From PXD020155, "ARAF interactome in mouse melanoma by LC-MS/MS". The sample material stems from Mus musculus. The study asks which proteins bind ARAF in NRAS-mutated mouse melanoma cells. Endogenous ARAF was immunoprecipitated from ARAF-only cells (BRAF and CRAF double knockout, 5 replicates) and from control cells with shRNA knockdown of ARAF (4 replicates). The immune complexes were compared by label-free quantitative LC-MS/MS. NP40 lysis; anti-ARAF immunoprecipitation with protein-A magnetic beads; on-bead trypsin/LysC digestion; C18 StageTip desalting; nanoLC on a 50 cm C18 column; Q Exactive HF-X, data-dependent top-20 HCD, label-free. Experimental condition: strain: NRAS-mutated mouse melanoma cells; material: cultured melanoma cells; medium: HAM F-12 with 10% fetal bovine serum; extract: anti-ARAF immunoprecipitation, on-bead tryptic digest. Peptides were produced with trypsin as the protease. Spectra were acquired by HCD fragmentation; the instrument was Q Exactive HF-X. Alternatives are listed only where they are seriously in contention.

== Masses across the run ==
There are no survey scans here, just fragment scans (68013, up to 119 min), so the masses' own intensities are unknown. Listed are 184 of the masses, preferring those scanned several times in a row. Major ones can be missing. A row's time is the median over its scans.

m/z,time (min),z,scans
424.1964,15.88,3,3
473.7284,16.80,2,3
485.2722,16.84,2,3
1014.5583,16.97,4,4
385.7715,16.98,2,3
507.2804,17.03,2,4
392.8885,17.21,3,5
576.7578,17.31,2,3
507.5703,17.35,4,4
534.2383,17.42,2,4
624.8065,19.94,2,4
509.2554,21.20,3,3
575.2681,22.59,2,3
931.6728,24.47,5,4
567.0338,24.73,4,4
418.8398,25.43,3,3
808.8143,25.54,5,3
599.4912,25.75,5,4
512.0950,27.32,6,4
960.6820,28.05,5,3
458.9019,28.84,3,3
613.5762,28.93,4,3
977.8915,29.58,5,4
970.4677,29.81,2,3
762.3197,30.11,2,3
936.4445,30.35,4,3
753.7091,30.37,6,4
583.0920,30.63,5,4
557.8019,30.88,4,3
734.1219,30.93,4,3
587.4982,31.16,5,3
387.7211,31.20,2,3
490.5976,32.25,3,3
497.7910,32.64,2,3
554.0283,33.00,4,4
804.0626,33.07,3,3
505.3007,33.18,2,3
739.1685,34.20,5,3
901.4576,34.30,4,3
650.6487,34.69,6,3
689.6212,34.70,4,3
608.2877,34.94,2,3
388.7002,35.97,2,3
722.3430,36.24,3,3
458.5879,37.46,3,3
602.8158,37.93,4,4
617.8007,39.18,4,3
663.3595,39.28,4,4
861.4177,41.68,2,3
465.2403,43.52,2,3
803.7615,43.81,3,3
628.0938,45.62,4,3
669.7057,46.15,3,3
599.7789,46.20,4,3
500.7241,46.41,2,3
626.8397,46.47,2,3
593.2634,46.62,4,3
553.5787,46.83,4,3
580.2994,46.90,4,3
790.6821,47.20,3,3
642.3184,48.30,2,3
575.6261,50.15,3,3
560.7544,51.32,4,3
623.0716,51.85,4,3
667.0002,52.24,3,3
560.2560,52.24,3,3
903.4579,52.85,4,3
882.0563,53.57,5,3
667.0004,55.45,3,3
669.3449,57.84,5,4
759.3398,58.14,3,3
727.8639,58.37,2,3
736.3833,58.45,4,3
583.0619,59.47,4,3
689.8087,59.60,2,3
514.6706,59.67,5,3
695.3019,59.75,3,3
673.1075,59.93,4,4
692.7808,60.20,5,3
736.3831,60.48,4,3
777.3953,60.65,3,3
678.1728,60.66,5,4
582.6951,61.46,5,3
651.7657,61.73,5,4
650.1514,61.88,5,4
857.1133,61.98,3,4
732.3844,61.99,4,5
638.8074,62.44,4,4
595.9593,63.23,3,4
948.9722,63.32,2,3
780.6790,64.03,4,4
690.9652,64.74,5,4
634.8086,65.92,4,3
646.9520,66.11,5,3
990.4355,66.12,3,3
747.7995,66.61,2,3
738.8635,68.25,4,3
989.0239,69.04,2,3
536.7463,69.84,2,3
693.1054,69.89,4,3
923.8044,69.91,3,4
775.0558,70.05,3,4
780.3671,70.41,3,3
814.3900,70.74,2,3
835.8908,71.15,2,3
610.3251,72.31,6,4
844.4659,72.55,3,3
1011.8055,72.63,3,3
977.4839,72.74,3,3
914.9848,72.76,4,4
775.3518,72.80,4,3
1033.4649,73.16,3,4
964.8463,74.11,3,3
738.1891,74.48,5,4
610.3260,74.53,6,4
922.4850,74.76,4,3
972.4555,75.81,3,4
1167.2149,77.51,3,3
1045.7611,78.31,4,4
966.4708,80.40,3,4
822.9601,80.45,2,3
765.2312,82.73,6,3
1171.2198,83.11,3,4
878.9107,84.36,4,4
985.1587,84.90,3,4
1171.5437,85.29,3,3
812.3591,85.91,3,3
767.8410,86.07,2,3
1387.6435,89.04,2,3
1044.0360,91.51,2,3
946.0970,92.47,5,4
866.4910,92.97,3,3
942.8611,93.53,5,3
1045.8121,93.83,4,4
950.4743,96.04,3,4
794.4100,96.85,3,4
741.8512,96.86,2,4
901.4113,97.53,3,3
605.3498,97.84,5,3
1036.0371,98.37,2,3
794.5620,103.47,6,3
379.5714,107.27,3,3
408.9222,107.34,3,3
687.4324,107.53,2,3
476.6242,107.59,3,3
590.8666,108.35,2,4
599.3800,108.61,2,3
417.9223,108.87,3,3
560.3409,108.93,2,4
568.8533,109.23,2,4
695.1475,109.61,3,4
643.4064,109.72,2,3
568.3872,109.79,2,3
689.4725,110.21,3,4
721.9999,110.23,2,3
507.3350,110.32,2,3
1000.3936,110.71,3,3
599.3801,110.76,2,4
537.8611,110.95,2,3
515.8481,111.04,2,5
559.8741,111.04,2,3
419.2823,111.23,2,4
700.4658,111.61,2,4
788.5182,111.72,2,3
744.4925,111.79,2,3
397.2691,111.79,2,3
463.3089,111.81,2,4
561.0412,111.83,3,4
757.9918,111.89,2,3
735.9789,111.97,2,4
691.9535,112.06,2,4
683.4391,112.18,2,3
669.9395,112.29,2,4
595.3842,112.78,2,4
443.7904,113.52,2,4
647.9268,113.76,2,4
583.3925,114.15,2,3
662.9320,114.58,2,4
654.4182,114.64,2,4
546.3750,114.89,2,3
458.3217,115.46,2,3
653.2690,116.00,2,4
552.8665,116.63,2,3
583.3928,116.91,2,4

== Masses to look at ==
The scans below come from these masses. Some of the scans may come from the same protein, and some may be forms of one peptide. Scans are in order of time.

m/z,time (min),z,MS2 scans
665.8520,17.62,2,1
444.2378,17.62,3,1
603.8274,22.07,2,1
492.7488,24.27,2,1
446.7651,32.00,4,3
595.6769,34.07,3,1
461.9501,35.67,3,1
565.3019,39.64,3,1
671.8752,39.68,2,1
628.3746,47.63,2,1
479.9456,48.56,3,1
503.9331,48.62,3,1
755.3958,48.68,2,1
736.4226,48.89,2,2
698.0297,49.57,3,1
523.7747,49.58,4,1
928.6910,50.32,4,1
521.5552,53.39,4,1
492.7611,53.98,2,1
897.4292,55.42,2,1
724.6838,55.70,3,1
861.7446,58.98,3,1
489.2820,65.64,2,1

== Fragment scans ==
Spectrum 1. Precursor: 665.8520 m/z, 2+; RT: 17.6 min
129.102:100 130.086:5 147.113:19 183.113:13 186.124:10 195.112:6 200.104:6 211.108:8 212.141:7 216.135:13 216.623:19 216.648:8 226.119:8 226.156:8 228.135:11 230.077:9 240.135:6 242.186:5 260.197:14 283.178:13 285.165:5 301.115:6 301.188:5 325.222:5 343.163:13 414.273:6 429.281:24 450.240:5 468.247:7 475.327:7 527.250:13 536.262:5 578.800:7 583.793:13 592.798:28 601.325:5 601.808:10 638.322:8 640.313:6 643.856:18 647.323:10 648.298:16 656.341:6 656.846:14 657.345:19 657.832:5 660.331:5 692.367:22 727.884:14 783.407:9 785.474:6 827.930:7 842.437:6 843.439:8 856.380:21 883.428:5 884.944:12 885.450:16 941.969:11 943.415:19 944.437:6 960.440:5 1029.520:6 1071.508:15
Peak assignments: 147.113 [y1 +K], 260.197 [y2 +L], 475.327 [y4 +SK], 285.165 [b2 +RQ], 640.313 [b5 +PEE], 856.380 [b7 +SE], 943.415 [b8 +S], 1071.508 [b9 +K], 536.262 [b9++], 592.798 [b10++ +L], 129.102 [y1-H2O], 130.086 [y1-NH3], 242.186 [y2-H2O], 1029.520 [y9-NH3], 578.800 [y10-H2O++], 527.250 [b9-H2O++], 583.793 [b10-H2O++], 656.846 [parent-H2O++], 657.345 [parent-NH3++]
Ranked matches:
  RQPEESESKLK (prob. 0.99)

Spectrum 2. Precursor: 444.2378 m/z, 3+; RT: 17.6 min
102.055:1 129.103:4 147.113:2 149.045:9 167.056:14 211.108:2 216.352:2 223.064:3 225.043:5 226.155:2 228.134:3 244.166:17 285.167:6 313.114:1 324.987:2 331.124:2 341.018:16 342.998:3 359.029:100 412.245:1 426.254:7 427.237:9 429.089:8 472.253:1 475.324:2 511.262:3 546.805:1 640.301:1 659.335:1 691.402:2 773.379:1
The same neutral mass as scan 1, in a different charge state and at about the same time. The peaks in common include that scan's b2, b5, y1 and y4.
Peak assignments: 147.113 [y1 +K], 475.324 [y4 +SKL], 691.402 [y6 +SE], 285.167 [b2 +RQ], 511.262 [b4 +PE], 640.301 [b5 +E], 129.103 [y1-H2O], 102.055 [Imm-E]
Ranked matches:
  RQPEESESKLK (prob. 0.90)

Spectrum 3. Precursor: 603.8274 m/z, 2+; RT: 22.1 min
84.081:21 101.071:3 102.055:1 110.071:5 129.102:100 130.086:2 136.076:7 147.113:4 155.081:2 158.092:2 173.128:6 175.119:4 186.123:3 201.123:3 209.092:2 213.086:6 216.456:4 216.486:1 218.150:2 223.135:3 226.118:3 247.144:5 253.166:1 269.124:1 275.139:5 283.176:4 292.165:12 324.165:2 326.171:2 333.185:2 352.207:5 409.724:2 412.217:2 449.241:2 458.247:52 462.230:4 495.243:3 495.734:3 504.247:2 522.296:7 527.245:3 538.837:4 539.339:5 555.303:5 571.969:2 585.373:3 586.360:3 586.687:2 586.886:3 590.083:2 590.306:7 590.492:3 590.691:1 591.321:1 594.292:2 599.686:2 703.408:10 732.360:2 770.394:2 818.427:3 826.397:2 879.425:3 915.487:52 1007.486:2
Peak assignments: 175.119 [y1 +R], 333.185 [y3 +AS], 462.230 [y4 +E], 703.408 [y6 +LK], 352.207 [y6++], 818.427 [y7 +D], 409.724 [y7++], 915.487 [y8 +P], 458.247 [y8++], 522.296 [y9++ +K], 292.165 [b2 +YK], 504.247 [b4 +PD], 158.092 [y1-NH3], 449.241 [y8-H2O++], 275.139 [b2-NH3], 213.086 [int PD], 326.171 [int PDL], 84.081 [Imm-K-NH3], 102.055 [Imm-E], 136.076 [Imm-Y]
Ranked matches:
  YKPDLKEASR (prob. 0.99)

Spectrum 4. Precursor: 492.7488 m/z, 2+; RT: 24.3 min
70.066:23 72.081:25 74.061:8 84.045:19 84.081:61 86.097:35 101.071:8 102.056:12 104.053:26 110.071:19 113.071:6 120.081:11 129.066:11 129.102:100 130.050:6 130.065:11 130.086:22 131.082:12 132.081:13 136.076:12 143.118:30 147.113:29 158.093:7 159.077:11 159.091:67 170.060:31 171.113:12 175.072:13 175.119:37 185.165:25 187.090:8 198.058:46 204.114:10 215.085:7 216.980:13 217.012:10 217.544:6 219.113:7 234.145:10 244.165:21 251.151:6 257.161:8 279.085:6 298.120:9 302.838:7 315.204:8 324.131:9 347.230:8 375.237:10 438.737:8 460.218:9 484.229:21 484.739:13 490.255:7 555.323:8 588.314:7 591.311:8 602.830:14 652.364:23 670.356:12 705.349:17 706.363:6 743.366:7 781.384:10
Peak assignments: 147.113 [y1 +K], 234.145 [y2 +S], 347.230 [y3 +L], 555.323 [y5 +AH], 670.356 [y6 +D], 129.102 [y1-H2O], 130.086 [y1-NH3], 781.384 [y7-NH3], 298.120 [b2-NH3], 324.131 [int DAH], 84.045 [Imm-Q-NH3], 84.081 [Imm-K-NH3], 86.097 [Imm-L/I], 101.071 [Imm-Q], 110.071 [Imm-H], 159.091 [Imm-W]
Ranked matches:
  WQDAHLSK (prob. 0.99)

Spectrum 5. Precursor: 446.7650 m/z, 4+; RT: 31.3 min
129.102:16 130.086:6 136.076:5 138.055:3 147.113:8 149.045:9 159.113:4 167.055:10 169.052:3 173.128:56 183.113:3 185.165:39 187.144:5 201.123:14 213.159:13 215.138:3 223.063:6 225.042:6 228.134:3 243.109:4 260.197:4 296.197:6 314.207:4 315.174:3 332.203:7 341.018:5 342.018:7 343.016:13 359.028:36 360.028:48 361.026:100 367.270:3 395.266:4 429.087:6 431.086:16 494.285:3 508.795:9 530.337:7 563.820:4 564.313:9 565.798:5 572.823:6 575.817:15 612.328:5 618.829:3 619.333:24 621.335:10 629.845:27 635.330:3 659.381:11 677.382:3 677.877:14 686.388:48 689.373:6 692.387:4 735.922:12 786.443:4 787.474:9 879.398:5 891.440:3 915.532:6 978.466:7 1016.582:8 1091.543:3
Peak assignments: 147.113 [y1 +K], 530.337 [y4 +NLR], 659.381 [y5 +E], 787.474 [y6 +K], 915.532 [y7 +Q], 1016.582 [y8 +T], 508.795 [y8++], 572.823 [y9++ +Q], 629.845 [y10++ +N], 686.388 [y11++ +I], 735.922 [y12++ +V], 786.443 [y13++ +T], 213.159 [b2 +VL], 314.207 [b3 +T], 129.102 [y1-H2O], 130.086 [y1-NH3], 563.820 [y9-H2O++], 564.313 [y9-NH3++], 621.335 [y10-NH3++], 677.382 [y11-H2O++], 677.877 [y11-NH3++], 296.197 [b3-H2O], 395.266 [b4-H2O], 185.165 [a2]
Ranked matches:
  VLTVINQTQKENLRK (prob. 0.99)

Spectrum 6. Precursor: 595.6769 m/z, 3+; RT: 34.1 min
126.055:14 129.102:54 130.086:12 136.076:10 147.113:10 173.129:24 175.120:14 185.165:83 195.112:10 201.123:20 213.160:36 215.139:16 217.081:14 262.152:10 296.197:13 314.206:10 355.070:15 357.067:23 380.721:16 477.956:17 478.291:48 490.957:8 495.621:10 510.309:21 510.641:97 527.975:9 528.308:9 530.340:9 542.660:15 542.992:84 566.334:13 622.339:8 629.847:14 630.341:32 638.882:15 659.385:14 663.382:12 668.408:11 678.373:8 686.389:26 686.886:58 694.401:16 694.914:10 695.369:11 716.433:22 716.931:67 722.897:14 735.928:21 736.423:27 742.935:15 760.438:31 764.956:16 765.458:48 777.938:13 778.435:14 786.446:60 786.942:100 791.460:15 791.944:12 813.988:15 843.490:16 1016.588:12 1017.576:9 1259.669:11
Against scan 5, the neutral mass is about 0.98 Da heavier. The peaks in common include that scan's b2, b3, y1, y4, y5 and y8. Shifted by that mass, divided by the ion's charge: that scan's y10++ to 630.341, y11++ to 686.886, y12++ to 736.423, y13++ to 786.942.
Peak assignments: 147.113 [y1 +K], 530.340 [y4 +NLR], 659.385 [y5 +E], 1016.588 [y8 +TQK], 1259.669 [y10 +N(deam)Q], 630.341 [y10++], 686.886 [y11++ +I], 736.423 [y12++ +V], 786.942 [y13++ +T], 843.490 [y14++ +L], 213.160 [b2 +VL], 314.206 [b3 +T], 129.102 [y1-H2O], 130.086 [y1-NH3], 678.373 [y11-NH3++], 777.938 [y13-H2O++], 778.435 [y13-NH3++], 296.197 [b3-H2O], 185.165 [a2]
Ranked matches:
  VLTVIN(deam)QTQKENLRK (prob. 0.70)
  VLTVINQ(deam)TQKENLRK (prob. 0.15)
  VLTVINQTQ(deam)KENLRK (prob. 0.10)
The fragments leave the site open.

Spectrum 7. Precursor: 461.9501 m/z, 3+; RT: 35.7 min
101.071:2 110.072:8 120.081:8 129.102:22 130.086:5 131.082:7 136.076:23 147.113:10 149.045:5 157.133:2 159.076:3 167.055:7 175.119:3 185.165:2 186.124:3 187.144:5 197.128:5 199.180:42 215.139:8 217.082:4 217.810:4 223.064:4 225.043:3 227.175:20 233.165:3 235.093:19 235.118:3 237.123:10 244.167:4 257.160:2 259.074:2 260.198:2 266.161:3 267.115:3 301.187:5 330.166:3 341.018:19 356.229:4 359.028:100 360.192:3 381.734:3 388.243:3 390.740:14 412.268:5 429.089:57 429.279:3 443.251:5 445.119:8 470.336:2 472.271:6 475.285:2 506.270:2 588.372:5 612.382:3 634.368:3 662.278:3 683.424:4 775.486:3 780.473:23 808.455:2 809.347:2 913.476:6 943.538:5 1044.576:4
Peak assignments: 147.113 [y1 +K], 412.268 [y3 +HK], 612.382 [y5 +TV], 683.424 [y6 +A], 780.473 [y7 +P], 390.740 [y7++], 943.538 [y8 +Y], 472.271 [y8++], 1044.576 [y9 +T], 227.175 [b2 +LI], 129.102 [y1-H2O], 130.086 [y1-NH3], 381.734 [y7-H2O++], 199.180 [a2], 506.270 [int PATVH], 634.368 [int PATVHK], 110.072 [Imm-H], 136.076 [Imm-Y]
Ranked matches:
  LIITYPATVHKK (prob. 0.99)

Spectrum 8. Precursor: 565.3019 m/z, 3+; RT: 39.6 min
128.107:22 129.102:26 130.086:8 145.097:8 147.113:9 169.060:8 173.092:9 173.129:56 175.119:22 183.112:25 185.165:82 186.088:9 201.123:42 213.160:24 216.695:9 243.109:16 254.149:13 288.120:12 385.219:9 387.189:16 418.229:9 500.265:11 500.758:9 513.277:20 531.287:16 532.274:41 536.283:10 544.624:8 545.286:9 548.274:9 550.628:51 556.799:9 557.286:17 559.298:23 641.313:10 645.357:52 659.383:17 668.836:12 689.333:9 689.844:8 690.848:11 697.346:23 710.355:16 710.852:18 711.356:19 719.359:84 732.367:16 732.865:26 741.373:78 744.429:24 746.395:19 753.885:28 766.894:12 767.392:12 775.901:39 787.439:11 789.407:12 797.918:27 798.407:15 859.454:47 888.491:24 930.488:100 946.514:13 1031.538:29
Peak assignments: -
Ranked matches: none found

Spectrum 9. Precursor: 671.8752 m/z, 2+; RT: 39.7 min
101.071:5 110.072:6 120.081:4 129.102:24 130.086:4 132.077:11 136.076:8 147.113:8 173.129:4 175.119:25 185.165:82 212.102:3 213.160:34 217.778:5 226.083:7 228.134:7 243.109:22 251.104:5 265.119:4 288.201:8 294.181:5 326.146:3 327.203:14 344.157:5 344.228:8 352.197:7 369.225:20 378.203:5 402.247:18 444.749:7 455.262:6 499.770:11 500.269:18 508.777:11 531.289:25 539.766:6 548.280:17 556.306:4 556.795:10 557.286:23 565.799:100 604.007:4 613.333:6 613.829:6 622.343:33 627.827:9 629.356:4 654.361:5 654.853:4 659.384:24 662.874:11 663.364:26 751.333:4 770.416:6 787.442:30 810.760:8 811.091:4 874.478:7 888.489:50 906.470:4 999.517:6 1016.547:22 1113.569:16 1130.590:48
Peak assignments: 175.119 [y1 +R], 288.201 [y2 +L], 402.247 [y3 +N], 531.289 [y4 +E], 659.384 [y5 +K], 787.442 [y6 +Q], 888.489 [y7 +T], 444.749 [y7++], 1016.547 [y8 +Q], 508.777 [y8++], 1130.590 [y9 +N], 565.799 [y9++], 622.343 [y10++ +I], 213.160 [b2 +VI], 327.203 [b3 +N], 455.262 [b4 +Q], 556.306 [b5 +T], 770.416 [y6-NH3], 999.517 [y8-NH3], 499.770 [y8-H2O++], 500.269 [y8-NH3++], 1113.569 [y9-NH3], 556.795 [y9-H2O++], 557.286 [y9-NH3++], 613.333 [y10-H2O++], 613.829 [y10-NH3++], 185.165 [a2], 662.874 [parent-H2O++], 663.364 [parent-NH3++], 228.134 [int IN], 243.109 [int NQ], 326.146 [int NQT-H2O], 344.157 [int NQT], 101.071 [Imm-Q]
Ranked matches:
  VINQTQKENLR (prob. 0.99)

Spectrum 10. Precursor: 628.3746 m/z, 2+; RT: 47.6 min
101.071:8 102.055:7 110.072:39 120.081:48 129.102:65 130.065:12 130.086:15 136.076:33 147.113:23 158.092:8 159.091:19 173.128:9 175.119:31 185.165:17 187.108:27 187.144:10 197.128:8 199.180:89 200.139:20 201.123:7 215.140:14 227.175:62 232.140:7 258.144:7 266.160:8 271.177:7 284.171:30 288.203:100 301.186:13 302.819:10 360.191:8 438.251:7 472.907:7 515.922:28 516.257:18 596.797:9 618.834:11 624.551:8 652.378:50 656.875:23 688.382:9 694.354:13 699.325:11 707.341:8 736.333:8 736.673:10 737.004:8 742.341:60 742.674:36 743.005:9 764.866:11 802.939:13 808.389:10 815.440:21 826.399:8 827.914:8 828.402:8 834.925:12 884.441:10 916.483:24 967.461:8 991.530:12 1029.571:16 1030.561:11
Compared with scan 7, the neutral mass is about 128.09 Da lighter. Recurring here: scan 7's b2 and y1. Moved by the same mass: that scan's y3 to 284.171 (y2 here), y7 to 652.378 (y6 here), y8 to 815.440 (y7 here), y9 to 916.483 (y8 here).
Peak assignments: 147.113 [y1 +K], 284.171 [y2 +H], 652.378 [y6], 815.440 [y7 +Y], 916.483 [y8 +T], 1029.571 [y9 +I], 227.175 [b2 +LI], 129.102 [y1-H2O], 130.086 [y1-NH3], 266.160 [y2-H2O], 199.180 [a2], 110.072 [Imm-H], 136.076 [Imm-Y]
Ranked matches:
  LIITYPATVHK (prob. 0.99)

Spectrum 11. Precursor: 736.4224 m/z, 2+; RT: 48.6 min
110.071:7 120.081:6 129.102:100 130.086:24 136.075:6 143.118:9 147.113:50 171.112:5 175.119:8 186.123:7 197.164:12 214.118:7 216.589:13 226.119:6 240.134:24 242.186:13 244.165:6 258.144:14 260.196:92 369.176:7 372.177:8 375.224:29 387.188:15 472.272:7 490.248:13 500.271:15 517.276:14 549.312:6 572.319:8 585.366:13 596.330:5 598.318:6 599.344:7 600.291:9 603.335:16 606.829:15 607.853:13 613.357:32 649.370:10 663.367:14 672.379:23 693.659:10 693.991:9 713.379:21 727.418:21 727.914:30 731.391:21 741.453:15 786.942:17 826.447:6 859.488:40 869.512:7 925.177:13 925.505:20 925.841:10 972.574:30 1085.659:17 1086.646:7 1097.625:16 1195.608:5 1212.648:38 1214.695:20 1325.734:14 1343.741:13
Peak assignments: 147.113 [y1 +K], 260.196 [y2 +L], 375.224 [y3 +D], 490.248 [y4 +D], 603.335 [y5 +L], 731.391 [y6 +Q], 859.488 [y7 +K], 972.574 [y8 +L], 1085.659 [y9 +L], 1214.695 [y10 +E], 607.853 [y10++], 1343.741 [y11 +E], 672.379 [y11++], 258.144 [b2 +KE], 387.188 [b3 +E], 500.271 [b4 +L], 613.357 [b5 +L], 741.453 [b6 +K], 869.512 [b7 +Q], 1097.625 [b9 +LD], 549.312 [b9++], 1212.648 [b10 +D], 606.829 [b10++], 1325.734 [b11 +L], 663.367 [b11++], 129.102 [y1-H2O], 130.086 [y1-NH3], 242.186 [y2-H2O], 713.379 [y6-H2O], 599.344 [y10-NH3++], 240.134 [b2-H2O], 369.176 [b3-H2O], 596.330 [b5-NH3], 1195.608 [b10-NH3], 598.318 [b10-NH3++], 727.418 [parent-H2O++], 727.914 [parent-NH3++], 372.177 [int EEL]
Ranked matches:
  KEELLKQLDDLK (prob. 0.99)

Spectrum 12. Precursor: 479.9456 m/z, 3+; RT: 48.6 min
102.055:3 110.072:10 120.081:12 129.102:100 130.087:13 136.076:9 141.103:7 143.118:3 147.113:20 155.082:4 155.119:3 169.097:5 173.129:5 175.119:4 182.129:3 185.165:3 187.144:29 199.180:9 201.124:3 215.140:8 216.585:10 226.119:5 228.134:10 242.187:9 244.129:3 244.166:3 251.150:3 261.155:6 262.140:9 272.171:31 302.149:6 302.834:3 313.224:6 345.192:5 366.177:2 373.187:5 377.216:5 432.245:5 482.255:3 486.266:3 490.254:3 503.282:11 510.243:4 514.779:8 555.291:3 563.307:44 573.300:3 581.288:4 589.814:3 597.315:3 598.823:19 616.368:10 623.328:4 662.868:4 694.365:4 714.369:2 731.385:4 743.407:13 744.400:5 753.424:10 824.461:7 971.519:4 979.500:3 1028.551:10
Peak assignments: 147.113 [y1 +K], 262.140 [y2 +D], 432.245 [y4 +GL], 503.282 [y5 +A], 616.368 [y6 +L], 753.424 [y7 +H], 377.216 [y7++], 824.461 [y8 +A], 971.519 [y9 +F], 486.266 [y9++], 1028.551 [y10 +G], 514.779 [y10++], 563.307 [y11++ +P], 598.823 [y12++ +A], 662.868 [y13++ +K], 242.187 [b2 +IK], 313.224 [b3 +A], 129.102 [y1-H2O], 130.087 [y1-NH3], 244.129 [y2-H2O], 589.814 [y12-H2O++], 226.119 [int APG], 302.149 [int PGF], 373.187 [int APGF], 510.243 [int PGFAH], 623.328 [int PGFAHL], 110.072 [Imm-H], 120.081 [Imm-F]
Ranked matches:
  IKAPGFAHLAGLDK (prob. 0.99)

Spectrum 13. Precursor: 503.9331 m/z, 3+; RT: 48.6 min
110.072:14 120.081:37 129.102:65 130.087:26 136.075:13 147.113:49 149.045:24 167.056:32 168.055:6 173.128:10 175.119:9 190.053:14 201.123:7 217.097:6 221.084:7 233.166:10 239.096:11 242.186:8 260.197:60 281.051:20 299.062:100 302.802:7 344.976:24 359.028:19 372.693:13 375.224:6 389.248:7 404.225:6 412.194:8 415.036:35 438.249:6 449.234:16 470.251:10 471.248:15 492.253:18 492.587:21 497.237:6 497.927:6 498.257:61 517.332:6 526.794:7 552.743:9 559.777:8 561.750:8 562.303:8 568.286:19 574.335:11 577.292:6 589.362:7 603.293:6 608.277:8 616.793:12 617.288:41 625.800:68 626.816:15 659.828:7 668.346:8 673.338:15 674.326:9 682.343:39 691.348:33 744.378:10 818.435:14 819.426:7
Peak assignments: 147.113 [y1 +K], 260.197 [y2 +L], 375.224 [y3 +D], 691.348 [y11++], 568.286 [b9++], 625.800 [b10++ +D], 682.343 [b11++ +L], 129.102 [y1-H2O], 130.087 [y1-NH3], 242.186 [y2-H2O], 559.777 [b9-NH3++], 616.793 [b10-H2O++], 617.288 [b10-NH3++], 673.338 [b11-H2O++], 497.927 [parent-H2O+++], 498.257 [parent-NH3+++]
Ranked matches:
  KEELLKQLDDLK + a calcium ion in place of two protons (+37.947 Da) (site open) (prob. 0.40)
  anything else (prob. 0.60)

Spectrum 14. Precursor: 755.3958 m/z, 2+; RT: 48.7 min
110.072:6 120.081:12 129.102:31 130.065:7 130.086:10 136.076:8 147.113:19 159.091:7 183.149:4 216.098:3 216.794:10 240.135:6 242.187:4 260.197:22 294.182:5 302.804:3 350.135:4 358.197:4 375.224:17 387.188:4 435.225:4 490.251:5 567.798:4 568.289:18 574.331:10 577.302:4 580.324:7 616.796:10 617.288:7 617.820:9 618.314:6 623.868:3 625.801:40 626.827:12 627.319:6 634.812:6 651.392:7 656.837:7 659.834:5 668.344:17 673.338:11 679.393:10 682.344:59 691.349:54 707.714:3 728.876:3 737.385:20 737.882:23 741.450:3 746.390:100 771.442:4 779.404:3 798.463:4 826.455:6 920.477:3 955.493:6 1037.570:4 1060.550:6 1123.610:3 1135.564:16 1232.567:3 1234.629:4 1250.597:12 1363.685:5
Compared with scan 11, the neutral mass is about 37.95 Da heavier. The peaks in common include scan 11's b3, b6, y1, y2 and y3. Moved by the same mass, divided by the ion's charge: that scan's b9 to 1135.564, b9++ to 568.289, b10 to 1250.597, b10++ to 625.801, b11 to 1363.685.
Peak assignments: 147.113 [y1 +K], 260.197 [y2 +L], 375.224 [y3 +D], 1123.610 [y9], 626.827 [y10++ +E], 691.349 [y11++ +E], 387.188 [b3 +KEE], 741.450 [b6 +LLK], 1135.564 [b9 +QLD(ca)], 568.289 [b9++], 1250.597 [b10 +D], 625.801 [b10++], 1363.685 [b11 +L], 682.344 [b11++], 129.102 [y1-H2O], 130.086 [y1-NH3], 242.187 [y2-H2O], 358.197 [y3-NH3], 1234.629 [y10-H2O], 617.820 [y10-H2O++], 618.314 [y10-NH3++], 240.135 [b2-H2O], 616.796 [b10-H2O++], 617.288 [b10-NH3++], 673.338 [b11-H2O++], 746.390 [parent-H2O++]
Ranked matches:
  KEELLKQLDDLK with a calcium ion in place of two protons (+37.947 Da); the site is not settled (prob. 0.90)

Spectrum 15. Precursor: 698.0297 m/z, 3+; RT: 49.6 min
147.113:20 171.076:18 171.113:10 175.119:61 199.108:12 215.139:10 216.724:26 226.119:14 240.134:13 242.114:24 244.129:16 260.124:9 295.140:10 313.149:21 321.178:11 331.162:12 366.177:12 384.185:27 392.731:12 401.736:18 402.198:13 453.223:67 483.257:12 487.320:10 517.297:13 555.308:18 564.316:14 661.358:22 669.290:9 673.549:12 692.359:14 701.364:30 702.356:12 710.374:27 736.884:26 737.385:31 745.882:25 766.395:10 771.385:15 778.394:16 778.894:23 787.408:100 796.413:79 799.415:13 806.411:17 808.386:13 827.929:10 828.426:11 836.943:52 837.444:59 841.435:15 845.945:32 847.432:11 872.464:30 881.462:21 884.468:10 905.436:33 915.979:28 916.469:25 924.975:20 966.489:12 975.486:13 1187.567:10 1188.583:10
Peak assignments: 175.119 [y1 +R], 487.320 [y3 +RR], 401.736 [y6++ +SLD], 564.316 [y9++ +PLD], 710.374 [y11++ +YE], 745.882 [y12++ +A], 796.413 [y13++ +T], 845.945 [y14++ +V], 881.462 [y15++ +A], 924.975 [y16++ +S], 244.129 [b3 +AAT], 331.162 [b4 +S], 402.198 [b5 +A], 392.731 [y6-H2O++], 555.308 [y9-H2O++], 701.364 [y11-H2O++], 736.884 [y12-H2O++], 737.385 [y12-NH3++], 787.408 [y13-H2O++], 836.943 [y14-H2O++], 837.444 [y14-NH3++], 872.464 [y15-H2O++], 915.979 [y16-H2O++], 916.469 [y16-NH3++], 966.489 [y17-H2O++], 226.119 [b3-H2O], 313.149 [b4-H2O], 384.185 [b5-H2O], 483.257 [b6-H2O], 692.359 [parent-NH3+++], 171.113 [int AV], 242.114 [int ATS-H2O], 260.124 [int ATS]
Ranked matches:
  AATSAVTAYEPLDSLDRRR (prob. 0.99)
Likely also present: EKEVDGLLTSDPM(ox)GSPVSSK, 3+, precursor 698.01. Ions: 147.113 [y1], 321.178 [y3], 517.297 [y5], 771.385 [b7], 808.386 [y8], 884.468 [b8], 905.436 [y9]

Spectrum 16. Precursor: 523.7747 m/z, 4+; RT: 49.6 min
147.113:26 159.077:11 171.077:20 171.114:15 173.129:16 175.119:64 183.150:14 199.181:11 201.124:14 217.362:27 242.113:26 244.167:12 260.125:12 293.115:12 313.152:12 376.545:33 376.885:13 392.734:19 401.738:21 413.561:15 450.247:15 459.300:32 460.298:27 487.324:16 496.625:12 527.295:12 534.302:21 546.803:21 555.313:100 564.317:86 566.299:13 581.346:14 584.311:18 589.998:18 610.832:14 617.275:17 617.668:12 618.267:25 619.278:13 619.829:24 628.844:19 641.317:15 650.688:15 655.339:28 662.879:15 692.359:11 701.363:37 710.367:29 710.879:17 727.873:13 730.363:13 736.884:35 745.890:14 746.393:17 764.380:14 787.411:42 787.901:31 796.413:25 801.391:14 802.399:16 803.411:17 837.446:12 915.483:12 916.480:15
Same neutral mass as scan 15, at another charge and at about the same time. The peaks in common include scan 15's y1, y3, y6++, y9++, y11++, y12++ and y13++.
Peak assignments: 175.119 [y1 +R], 487.324 [y3 +RR], 244.167 [y3++], 401.738 [y6++ +SLD], 564.317 [y9++ +PLD], 376.545 [y9+++], 628.844 [y10++ +E], 710.367 [y11++ +Y], 745.890 [y12++ +A], 796.413 [y13++ +T], 392.734 [y6-H2O++], 450.247 [y7-H2O++], 555.313 [y9-H2O++], 619.829 [y10-H2O++], 701.363 [y11-H2O++], 736.884 [y12-H2O++], 787.411 [y13-H2O++], 787.901 [y13-NH3++], 837.446 [y14-NH3++], 916.480 [y16-NH3++], 313.152 [b4-H2O], 584.311 [b7-H2O], 655.339 [b8-H2O], 159.077 [int SA], 171.114 [int AV], 173.129 [int VT-CO], 201.124 [int VT], 242.113 [int ATS-H2O], 260.125 [int ATS], 293.115 [int YE], 641.317 [int PLDSLD], 746.393 [y12++ iso1]
Ranked matches:
  AATSAVTAYEPLDSLDRRR (prob. 0.90)

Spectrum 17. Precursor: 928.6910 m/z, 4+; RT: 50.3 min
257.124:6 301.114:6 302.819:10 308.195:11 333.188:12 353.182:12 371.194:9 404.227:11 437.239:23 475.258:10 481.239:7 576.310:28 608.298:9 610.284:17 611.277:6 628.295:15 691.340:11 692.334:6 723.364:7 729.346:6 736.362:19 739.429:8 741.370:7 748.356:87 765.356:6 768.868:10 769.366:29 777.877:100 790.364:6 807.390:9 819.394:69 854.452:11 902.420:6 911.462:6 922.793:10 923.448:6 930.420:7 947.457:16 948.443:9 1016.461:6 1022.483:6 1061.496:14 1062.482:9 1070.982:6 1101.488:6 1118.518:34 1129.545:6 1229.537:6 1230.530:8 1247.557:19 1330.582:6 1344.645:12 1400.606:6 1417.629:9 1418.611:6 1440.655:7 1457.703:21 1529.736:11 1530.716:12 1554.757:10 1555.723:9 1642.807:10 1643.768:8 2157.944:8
Peak assignments: 333.188 [y3 +SAR], 404.227 [y4 +A], 475.258 [y5 +A], 576.310 [y6 +T], 691.340 [y7 +D], 748.356 [y8 +G], 819.394 [y9 +A], 947.457 [y10 +Q], 1061.496 [y11 +N], 1118.518 [y12 +G], 1247.557 [y13 +E], 1457.703 [y15 +PI], 729.346 [y15++], 1554.757 [y16 +P], 777.877 [y16++], 371.194 [b3 +EIQ], 628.295 [b5 +QE], 741.370 [b6 +L], 608.298 [b11++], 1344.645 [b12 +E], 1529.736 [b14 +GQ], 765.356 [b14++], 1642.807 [b15 +L], 1022.483 [b19++], 930.420 [y10-NH3], 1101.488 [y12-NH3], 1229.537 [y13-H2O], 1230.530 [y13-NH3], 1440.655 [y15-NH3], 768.868 [y16-H2O++], 769.366 [y16-NH3++], 353.182 [b3-H2O], 481.239 [b4-H2O], 610.284 [b5-H2O], 611.277 [b5-NH3], 723.364 [b6-H2O], 692.334 [b13-H2O++], 1070.982 [b20-NH3++], 257.124 [int QQ], 301.114 [int NGE], 308.195 [int PPI], 437.239 [int PPIE]
Ranked matches:
  EIQQELSSGRSEGQLNGETNPPIEGNQAGDTAASAR (prob. 0.99)

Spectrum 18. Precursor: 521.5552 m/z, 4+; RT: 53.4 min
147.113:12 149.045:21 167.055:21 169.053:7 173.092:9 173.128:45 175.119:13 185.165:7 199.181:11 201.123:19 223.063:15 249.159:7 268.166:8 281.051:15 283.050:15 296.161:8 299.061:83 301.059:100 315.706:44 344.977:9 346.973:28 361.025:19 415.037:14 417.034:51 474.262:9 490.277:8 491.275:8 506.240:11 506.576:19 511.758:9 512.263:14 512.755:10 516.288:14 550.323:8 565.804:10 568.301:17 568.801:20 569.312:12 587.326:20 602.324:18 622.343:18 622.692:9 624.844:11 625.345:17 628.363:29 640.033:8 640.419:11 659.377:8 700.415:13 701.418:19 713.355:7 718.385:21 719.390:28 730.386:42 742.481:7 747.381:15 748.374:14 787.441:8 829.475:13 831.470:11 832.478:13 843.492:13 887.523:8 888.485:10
Compared with scan 9, this peptide measures about 740.46 Da heavier. Recurring here: that scan's y1, y5, y6, y7, y9++ and y10++.
Peak assignments: 175.119 [y1 +R], 659.377 [y5], 787.441 [y6 +Q], 888.485 [y7 +T], 565.804 [y9++ +NQ], 622.343 [y10++ +I], 628.363 [y16+++], 201.123 [b2 +SI], 640.419 [b6], 832.478 [b15-H2O++], 173.128 [a2]
Ranked matches:
  SIARVLTVINQTQKENLR (prob. 0.90)

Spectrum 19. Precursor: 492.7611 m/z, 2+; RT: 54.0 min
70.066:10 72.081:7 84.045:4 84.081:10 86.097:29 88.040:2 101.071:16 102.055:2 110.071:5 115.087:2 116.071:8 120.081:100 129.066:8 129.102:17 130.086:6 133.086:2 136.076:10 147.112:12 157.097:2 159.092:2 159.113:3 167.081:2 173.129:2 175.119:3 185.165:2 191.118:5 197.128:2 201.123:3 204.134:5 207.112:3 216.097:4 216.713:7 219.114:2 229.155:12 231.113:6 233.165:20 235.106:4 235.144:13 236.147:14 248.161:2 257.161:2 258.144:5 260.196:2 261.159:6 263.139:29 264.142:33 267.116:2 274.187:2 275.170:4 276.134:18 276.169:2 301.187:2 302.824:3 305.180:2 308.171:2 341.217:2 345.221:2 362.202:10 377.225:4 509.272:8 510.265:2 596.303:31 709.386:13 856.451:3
Peak assignments: 147.112 [y1 +K], 275.170 [y2 +Q], 362.202 [y3 +S], 509.272 [y4 +F], 596.303 [y5 +S], 709.386 [y6 +L], 856.451 [y7 +F], 129.066 [b2 +GA], 276.134 [b3 +F], 129.102 [y1-H2O], 130.086 [y1-NH3], 257.161 [y2-H2O], 258.144 [y2-NH3], 101.071 [a2], 173.129 [int LS-CO], 191.118 [int AF-CO], 201.123 [int LS], 207.112 [int SF-CO], 216.097 [int SQ], 219.114 [int AF], 233.165 [int FL-CO], 235.106 [int SF], 261.159 [int FL], 84.045 [Imm-Q-NH3], 84.081 [Imm-K-NH3], 86.097 [Imm-L/I], 120.081 [Imm-F]
Ranked matches:
  GAFLSFSQK (prob. 0.99)

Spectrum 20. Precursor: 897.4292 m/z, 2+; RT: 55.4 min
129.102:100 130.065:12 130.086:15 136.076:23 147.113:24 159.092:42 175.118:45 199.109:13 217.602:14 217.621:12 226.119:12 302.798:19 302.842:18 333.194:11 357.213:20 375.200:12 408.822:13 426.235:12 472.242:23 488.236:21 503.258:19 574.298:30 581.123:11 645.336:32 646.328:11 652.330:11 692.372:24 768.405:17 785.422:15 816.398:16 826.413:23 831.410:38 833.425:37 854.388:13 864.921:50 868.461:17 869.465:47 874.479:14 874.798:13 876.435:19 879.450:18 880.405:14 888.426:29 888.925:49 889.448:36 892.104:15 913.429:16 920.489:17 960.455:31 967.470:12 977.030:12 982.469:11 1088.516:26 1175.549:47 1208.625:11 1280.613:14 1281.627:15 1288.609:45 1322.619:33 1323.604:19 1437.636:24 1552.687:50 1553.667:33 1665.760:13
Peak assignments: 175.118 [y1 +R], 375.200 [y3 +AE], 503.258 [y4 +Q], 574.298 [y5 +A], 645.336 [y6 +A], 831.410 [y7 +W], 960.455 [y8 +E], 1088.516 [y9 +Q], 1175.549 [y10 +S], 1322.619 [y11 +F], 1437.636 [y12 +D], 1552.687 [y13 +D], 1665.760 [y14 +I], 357.213 [b3 +KID], 472.242 [b4 +D], 816.398 [b7-H2O], 888.426 [parent-H2O++], 888.925 [parent-NH3++], 159.092 [Imm-W]
Ranked matches:
  KIDDFSQEWAAQAER (prob. 0.99)

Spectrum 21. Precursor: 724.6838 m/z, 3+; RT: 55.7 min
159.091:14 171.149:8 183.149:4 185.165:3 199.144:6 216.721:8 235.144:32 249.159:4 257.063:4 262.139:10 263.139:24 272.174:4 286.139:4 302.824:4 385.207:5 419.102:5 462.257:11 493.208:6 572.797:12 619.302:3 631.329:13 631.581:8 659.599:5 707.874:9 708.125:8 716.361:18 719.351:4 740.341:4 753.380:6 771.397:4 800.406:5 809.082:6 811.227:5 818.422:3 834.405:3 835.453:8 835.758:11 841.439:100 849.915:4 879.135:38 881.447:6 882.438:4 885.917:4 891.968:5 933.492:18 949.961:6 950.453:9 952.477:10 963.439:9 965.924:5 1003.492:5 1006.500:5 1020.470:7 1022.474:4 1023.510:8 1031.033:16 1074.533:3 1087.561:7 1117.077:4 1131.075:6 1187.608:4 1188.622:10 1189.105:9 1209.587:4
Relative to scan 20, the neutral mass is about 378.19 Da heavier. Moved by the same mass: scan 20's y3 to 753.380 (y6 here), y4 to 881.447 (y7 here), y5 to 952.477 (y8 here), y6 to 1023.510 (y9 here), y7 to 1209.587 (y10 here).
Peak assignments: 753.380 [y6], 881.447 [y7 +Q], 952.477 [y8 +A], 1023.510 [y9 +A], 1209.587 [y10 +W], 965.924 [y16++], 1022.474 [y17++ +I], 619.302 [b5], 834.405 [b7 +SQ], 963.439 [b8 +E], 1006.500 [y9-NH3], 159.091 [Imm-W]
Ranked matches:
  KIDDFSQEWAAQAERSYK (prob. 0.90)

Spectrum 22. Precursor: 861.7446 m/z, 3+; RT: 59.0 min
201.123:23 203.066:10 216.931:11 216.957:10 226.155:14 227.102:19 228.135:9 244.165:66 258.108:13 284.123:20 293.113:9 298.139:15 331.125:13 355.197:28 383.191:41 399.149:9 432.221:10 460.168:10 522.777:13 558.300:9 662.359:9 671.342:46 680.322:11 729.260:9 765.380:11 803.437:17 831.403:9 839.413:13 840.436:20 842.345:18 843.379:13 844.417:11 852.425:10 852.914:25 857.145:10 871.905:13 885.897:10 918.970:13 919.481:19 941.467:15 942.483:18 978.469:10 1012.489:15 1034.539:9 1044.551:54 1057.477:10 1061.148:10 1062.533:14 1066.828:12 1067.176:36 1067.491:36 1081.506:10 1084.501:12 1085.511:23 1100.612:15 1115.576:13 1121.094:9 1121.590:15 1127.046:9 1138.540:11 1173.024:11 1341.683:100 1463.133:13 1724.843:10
Peak assignments: 662.359 [y6], 1044.551 [y10], 522.777 [y10++], 1115.576 [y11 +A], 558.300 [y11++], 1341.683 [y13 +PE], 671.342 [y13++], 918.970 [y18++], 1062.533 [y21++ +GTE], 1127.046 [y22++ +E], 203.066 [b2 +SD], 331.125 [b3 +Q], 460.168 [b4 +E], 729.260 [b7-H2O], 842.345 [b8-H2O], 284.123 [int PEG], 298.139 [int PEA], 383.191 [int PEGV]
Ranked matches:
  SDQEGTELPEGVPEAPGIDKAQMGK (prob. 0.90)

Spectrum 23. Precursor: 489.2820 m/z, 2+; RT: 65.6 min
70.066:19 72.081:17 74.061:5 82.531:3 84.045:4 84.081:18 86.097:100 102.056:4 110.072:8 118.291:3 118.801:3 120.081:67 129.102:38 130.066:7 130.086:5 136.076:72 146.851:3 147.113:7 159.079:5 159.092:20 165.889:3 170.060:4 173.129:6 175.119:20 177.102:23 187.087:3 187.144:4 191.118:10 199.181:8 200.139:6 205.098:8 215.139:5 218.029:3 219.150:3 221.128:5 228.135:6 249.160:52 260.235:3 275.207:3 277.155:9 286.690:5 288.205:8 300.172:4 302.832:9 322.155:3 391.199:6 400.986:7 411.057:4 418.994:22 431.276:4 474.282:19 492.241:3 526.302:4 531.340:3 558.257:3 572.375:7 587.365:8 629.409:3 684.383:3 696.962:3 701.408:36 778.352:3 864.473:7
Peak assignments: 175.119 [y1 +R], 288.205 [y2 +I], 474.282 [y3 +W], 587.365 [y4 +I], 701.408 [y5 +N], 864.473 [y6 +Y], 277.155 [b2 +LY], 391.199 [b3 +N], 684.383 [y5-NH3], 249.160 [a2], 200.139 [int NI-CO], 228.135 [int NI], 300.172 [int IW], 86.097 [Imm-L/I], 136.076 [Imm-Y], 159.092 [Imm-W]
Ranked matches:
  LYNIWIR (prob. 0.99)

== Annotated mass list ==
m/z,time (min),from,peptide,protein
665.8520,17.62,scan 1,RQPEESESKLK,Son
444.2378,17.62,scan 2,RQPEESESKLK,Son
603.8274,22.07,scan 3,YKPDLKEASR,Son
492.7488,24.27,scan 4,WQDAHLSK,Polr1a
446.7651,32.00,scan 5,VLTVINQTQKENLRK,Rpl35
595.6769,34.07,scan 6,VLTVIN(deam)QTQKENLRK (site uncertain),Rpl35
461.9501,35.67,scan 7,LIITYPATVHKK,Polr1a
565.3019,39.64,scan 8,unlabelled,-
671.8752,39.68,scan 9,VINQTQKENLR,Rpl35
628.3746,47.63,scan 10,LIITYPATVHK,Polr1a
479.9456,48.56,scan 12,IKAPGFAHLAGLDK,Ndufs2
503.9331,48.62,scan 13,KEELLKQLDDLK with a calcium ion in place of two protons (+37.947 Da); the site is not settled (only a guess),"Rpl35, if the peptide is right"
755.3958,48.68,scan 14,"KEELLKQLDDLK and a calcium ion in place of two protons (+37.947 Da), position not fixed by the fragments",Rpl35
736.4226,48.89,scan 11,KEELLKQLDDLK,Rpl35
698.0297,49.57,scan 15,AATSAVTAYEPLDSLDRRR,Rbm15
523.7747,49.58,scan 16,AATSAVTAYEPLDSLDRRR,Rbm15
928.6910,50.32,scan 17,EIQQELSSGRSEGQLNGETNPPIEGNQAGDTAASAR,Son
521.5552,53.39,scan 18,SIARVLTVINQTQKENLR,Rpl35
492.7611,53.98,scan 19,GAFLSFSQK,Polr1a
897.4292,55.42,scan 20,KIDDFSQEWAAQAER,Polr1a
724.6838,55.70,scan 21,KIDDFSQEWAAQAERSYK,Polr1a
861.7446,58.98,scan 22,SDQEGTELPEGVPEAPGIDKAQMGK,Polr1a
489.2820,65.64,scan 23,LYNIWIR,Polr1a

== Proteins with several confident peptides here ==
- Scans 1, 2, 3 and 17: 3 peptides of Protein SON (Son, Q9QX47). These scans cover residues 19-54, 79-88 and 131-141 of its 2444 residues.
- Scans 4, 7, 10, 19, 20, 21, 22 and 23: 8 peptides of DNA-directed RNA polymerase I subunit RPA1 (Polr1a, O35134). These scans cover residues 223-259, 394-400, 853-860, 1094-1102 and 1173-1190 of its 1717 residues.
- Scans 5, 6, 9, 11, 14 and 18: 4 peptides of Large ribosomal subunit protein uL29 (Rpl35, Q6ZWV7). These scans cover residues 14-25 and 53-71 of its 123 residues. Scan 13 may belong here too.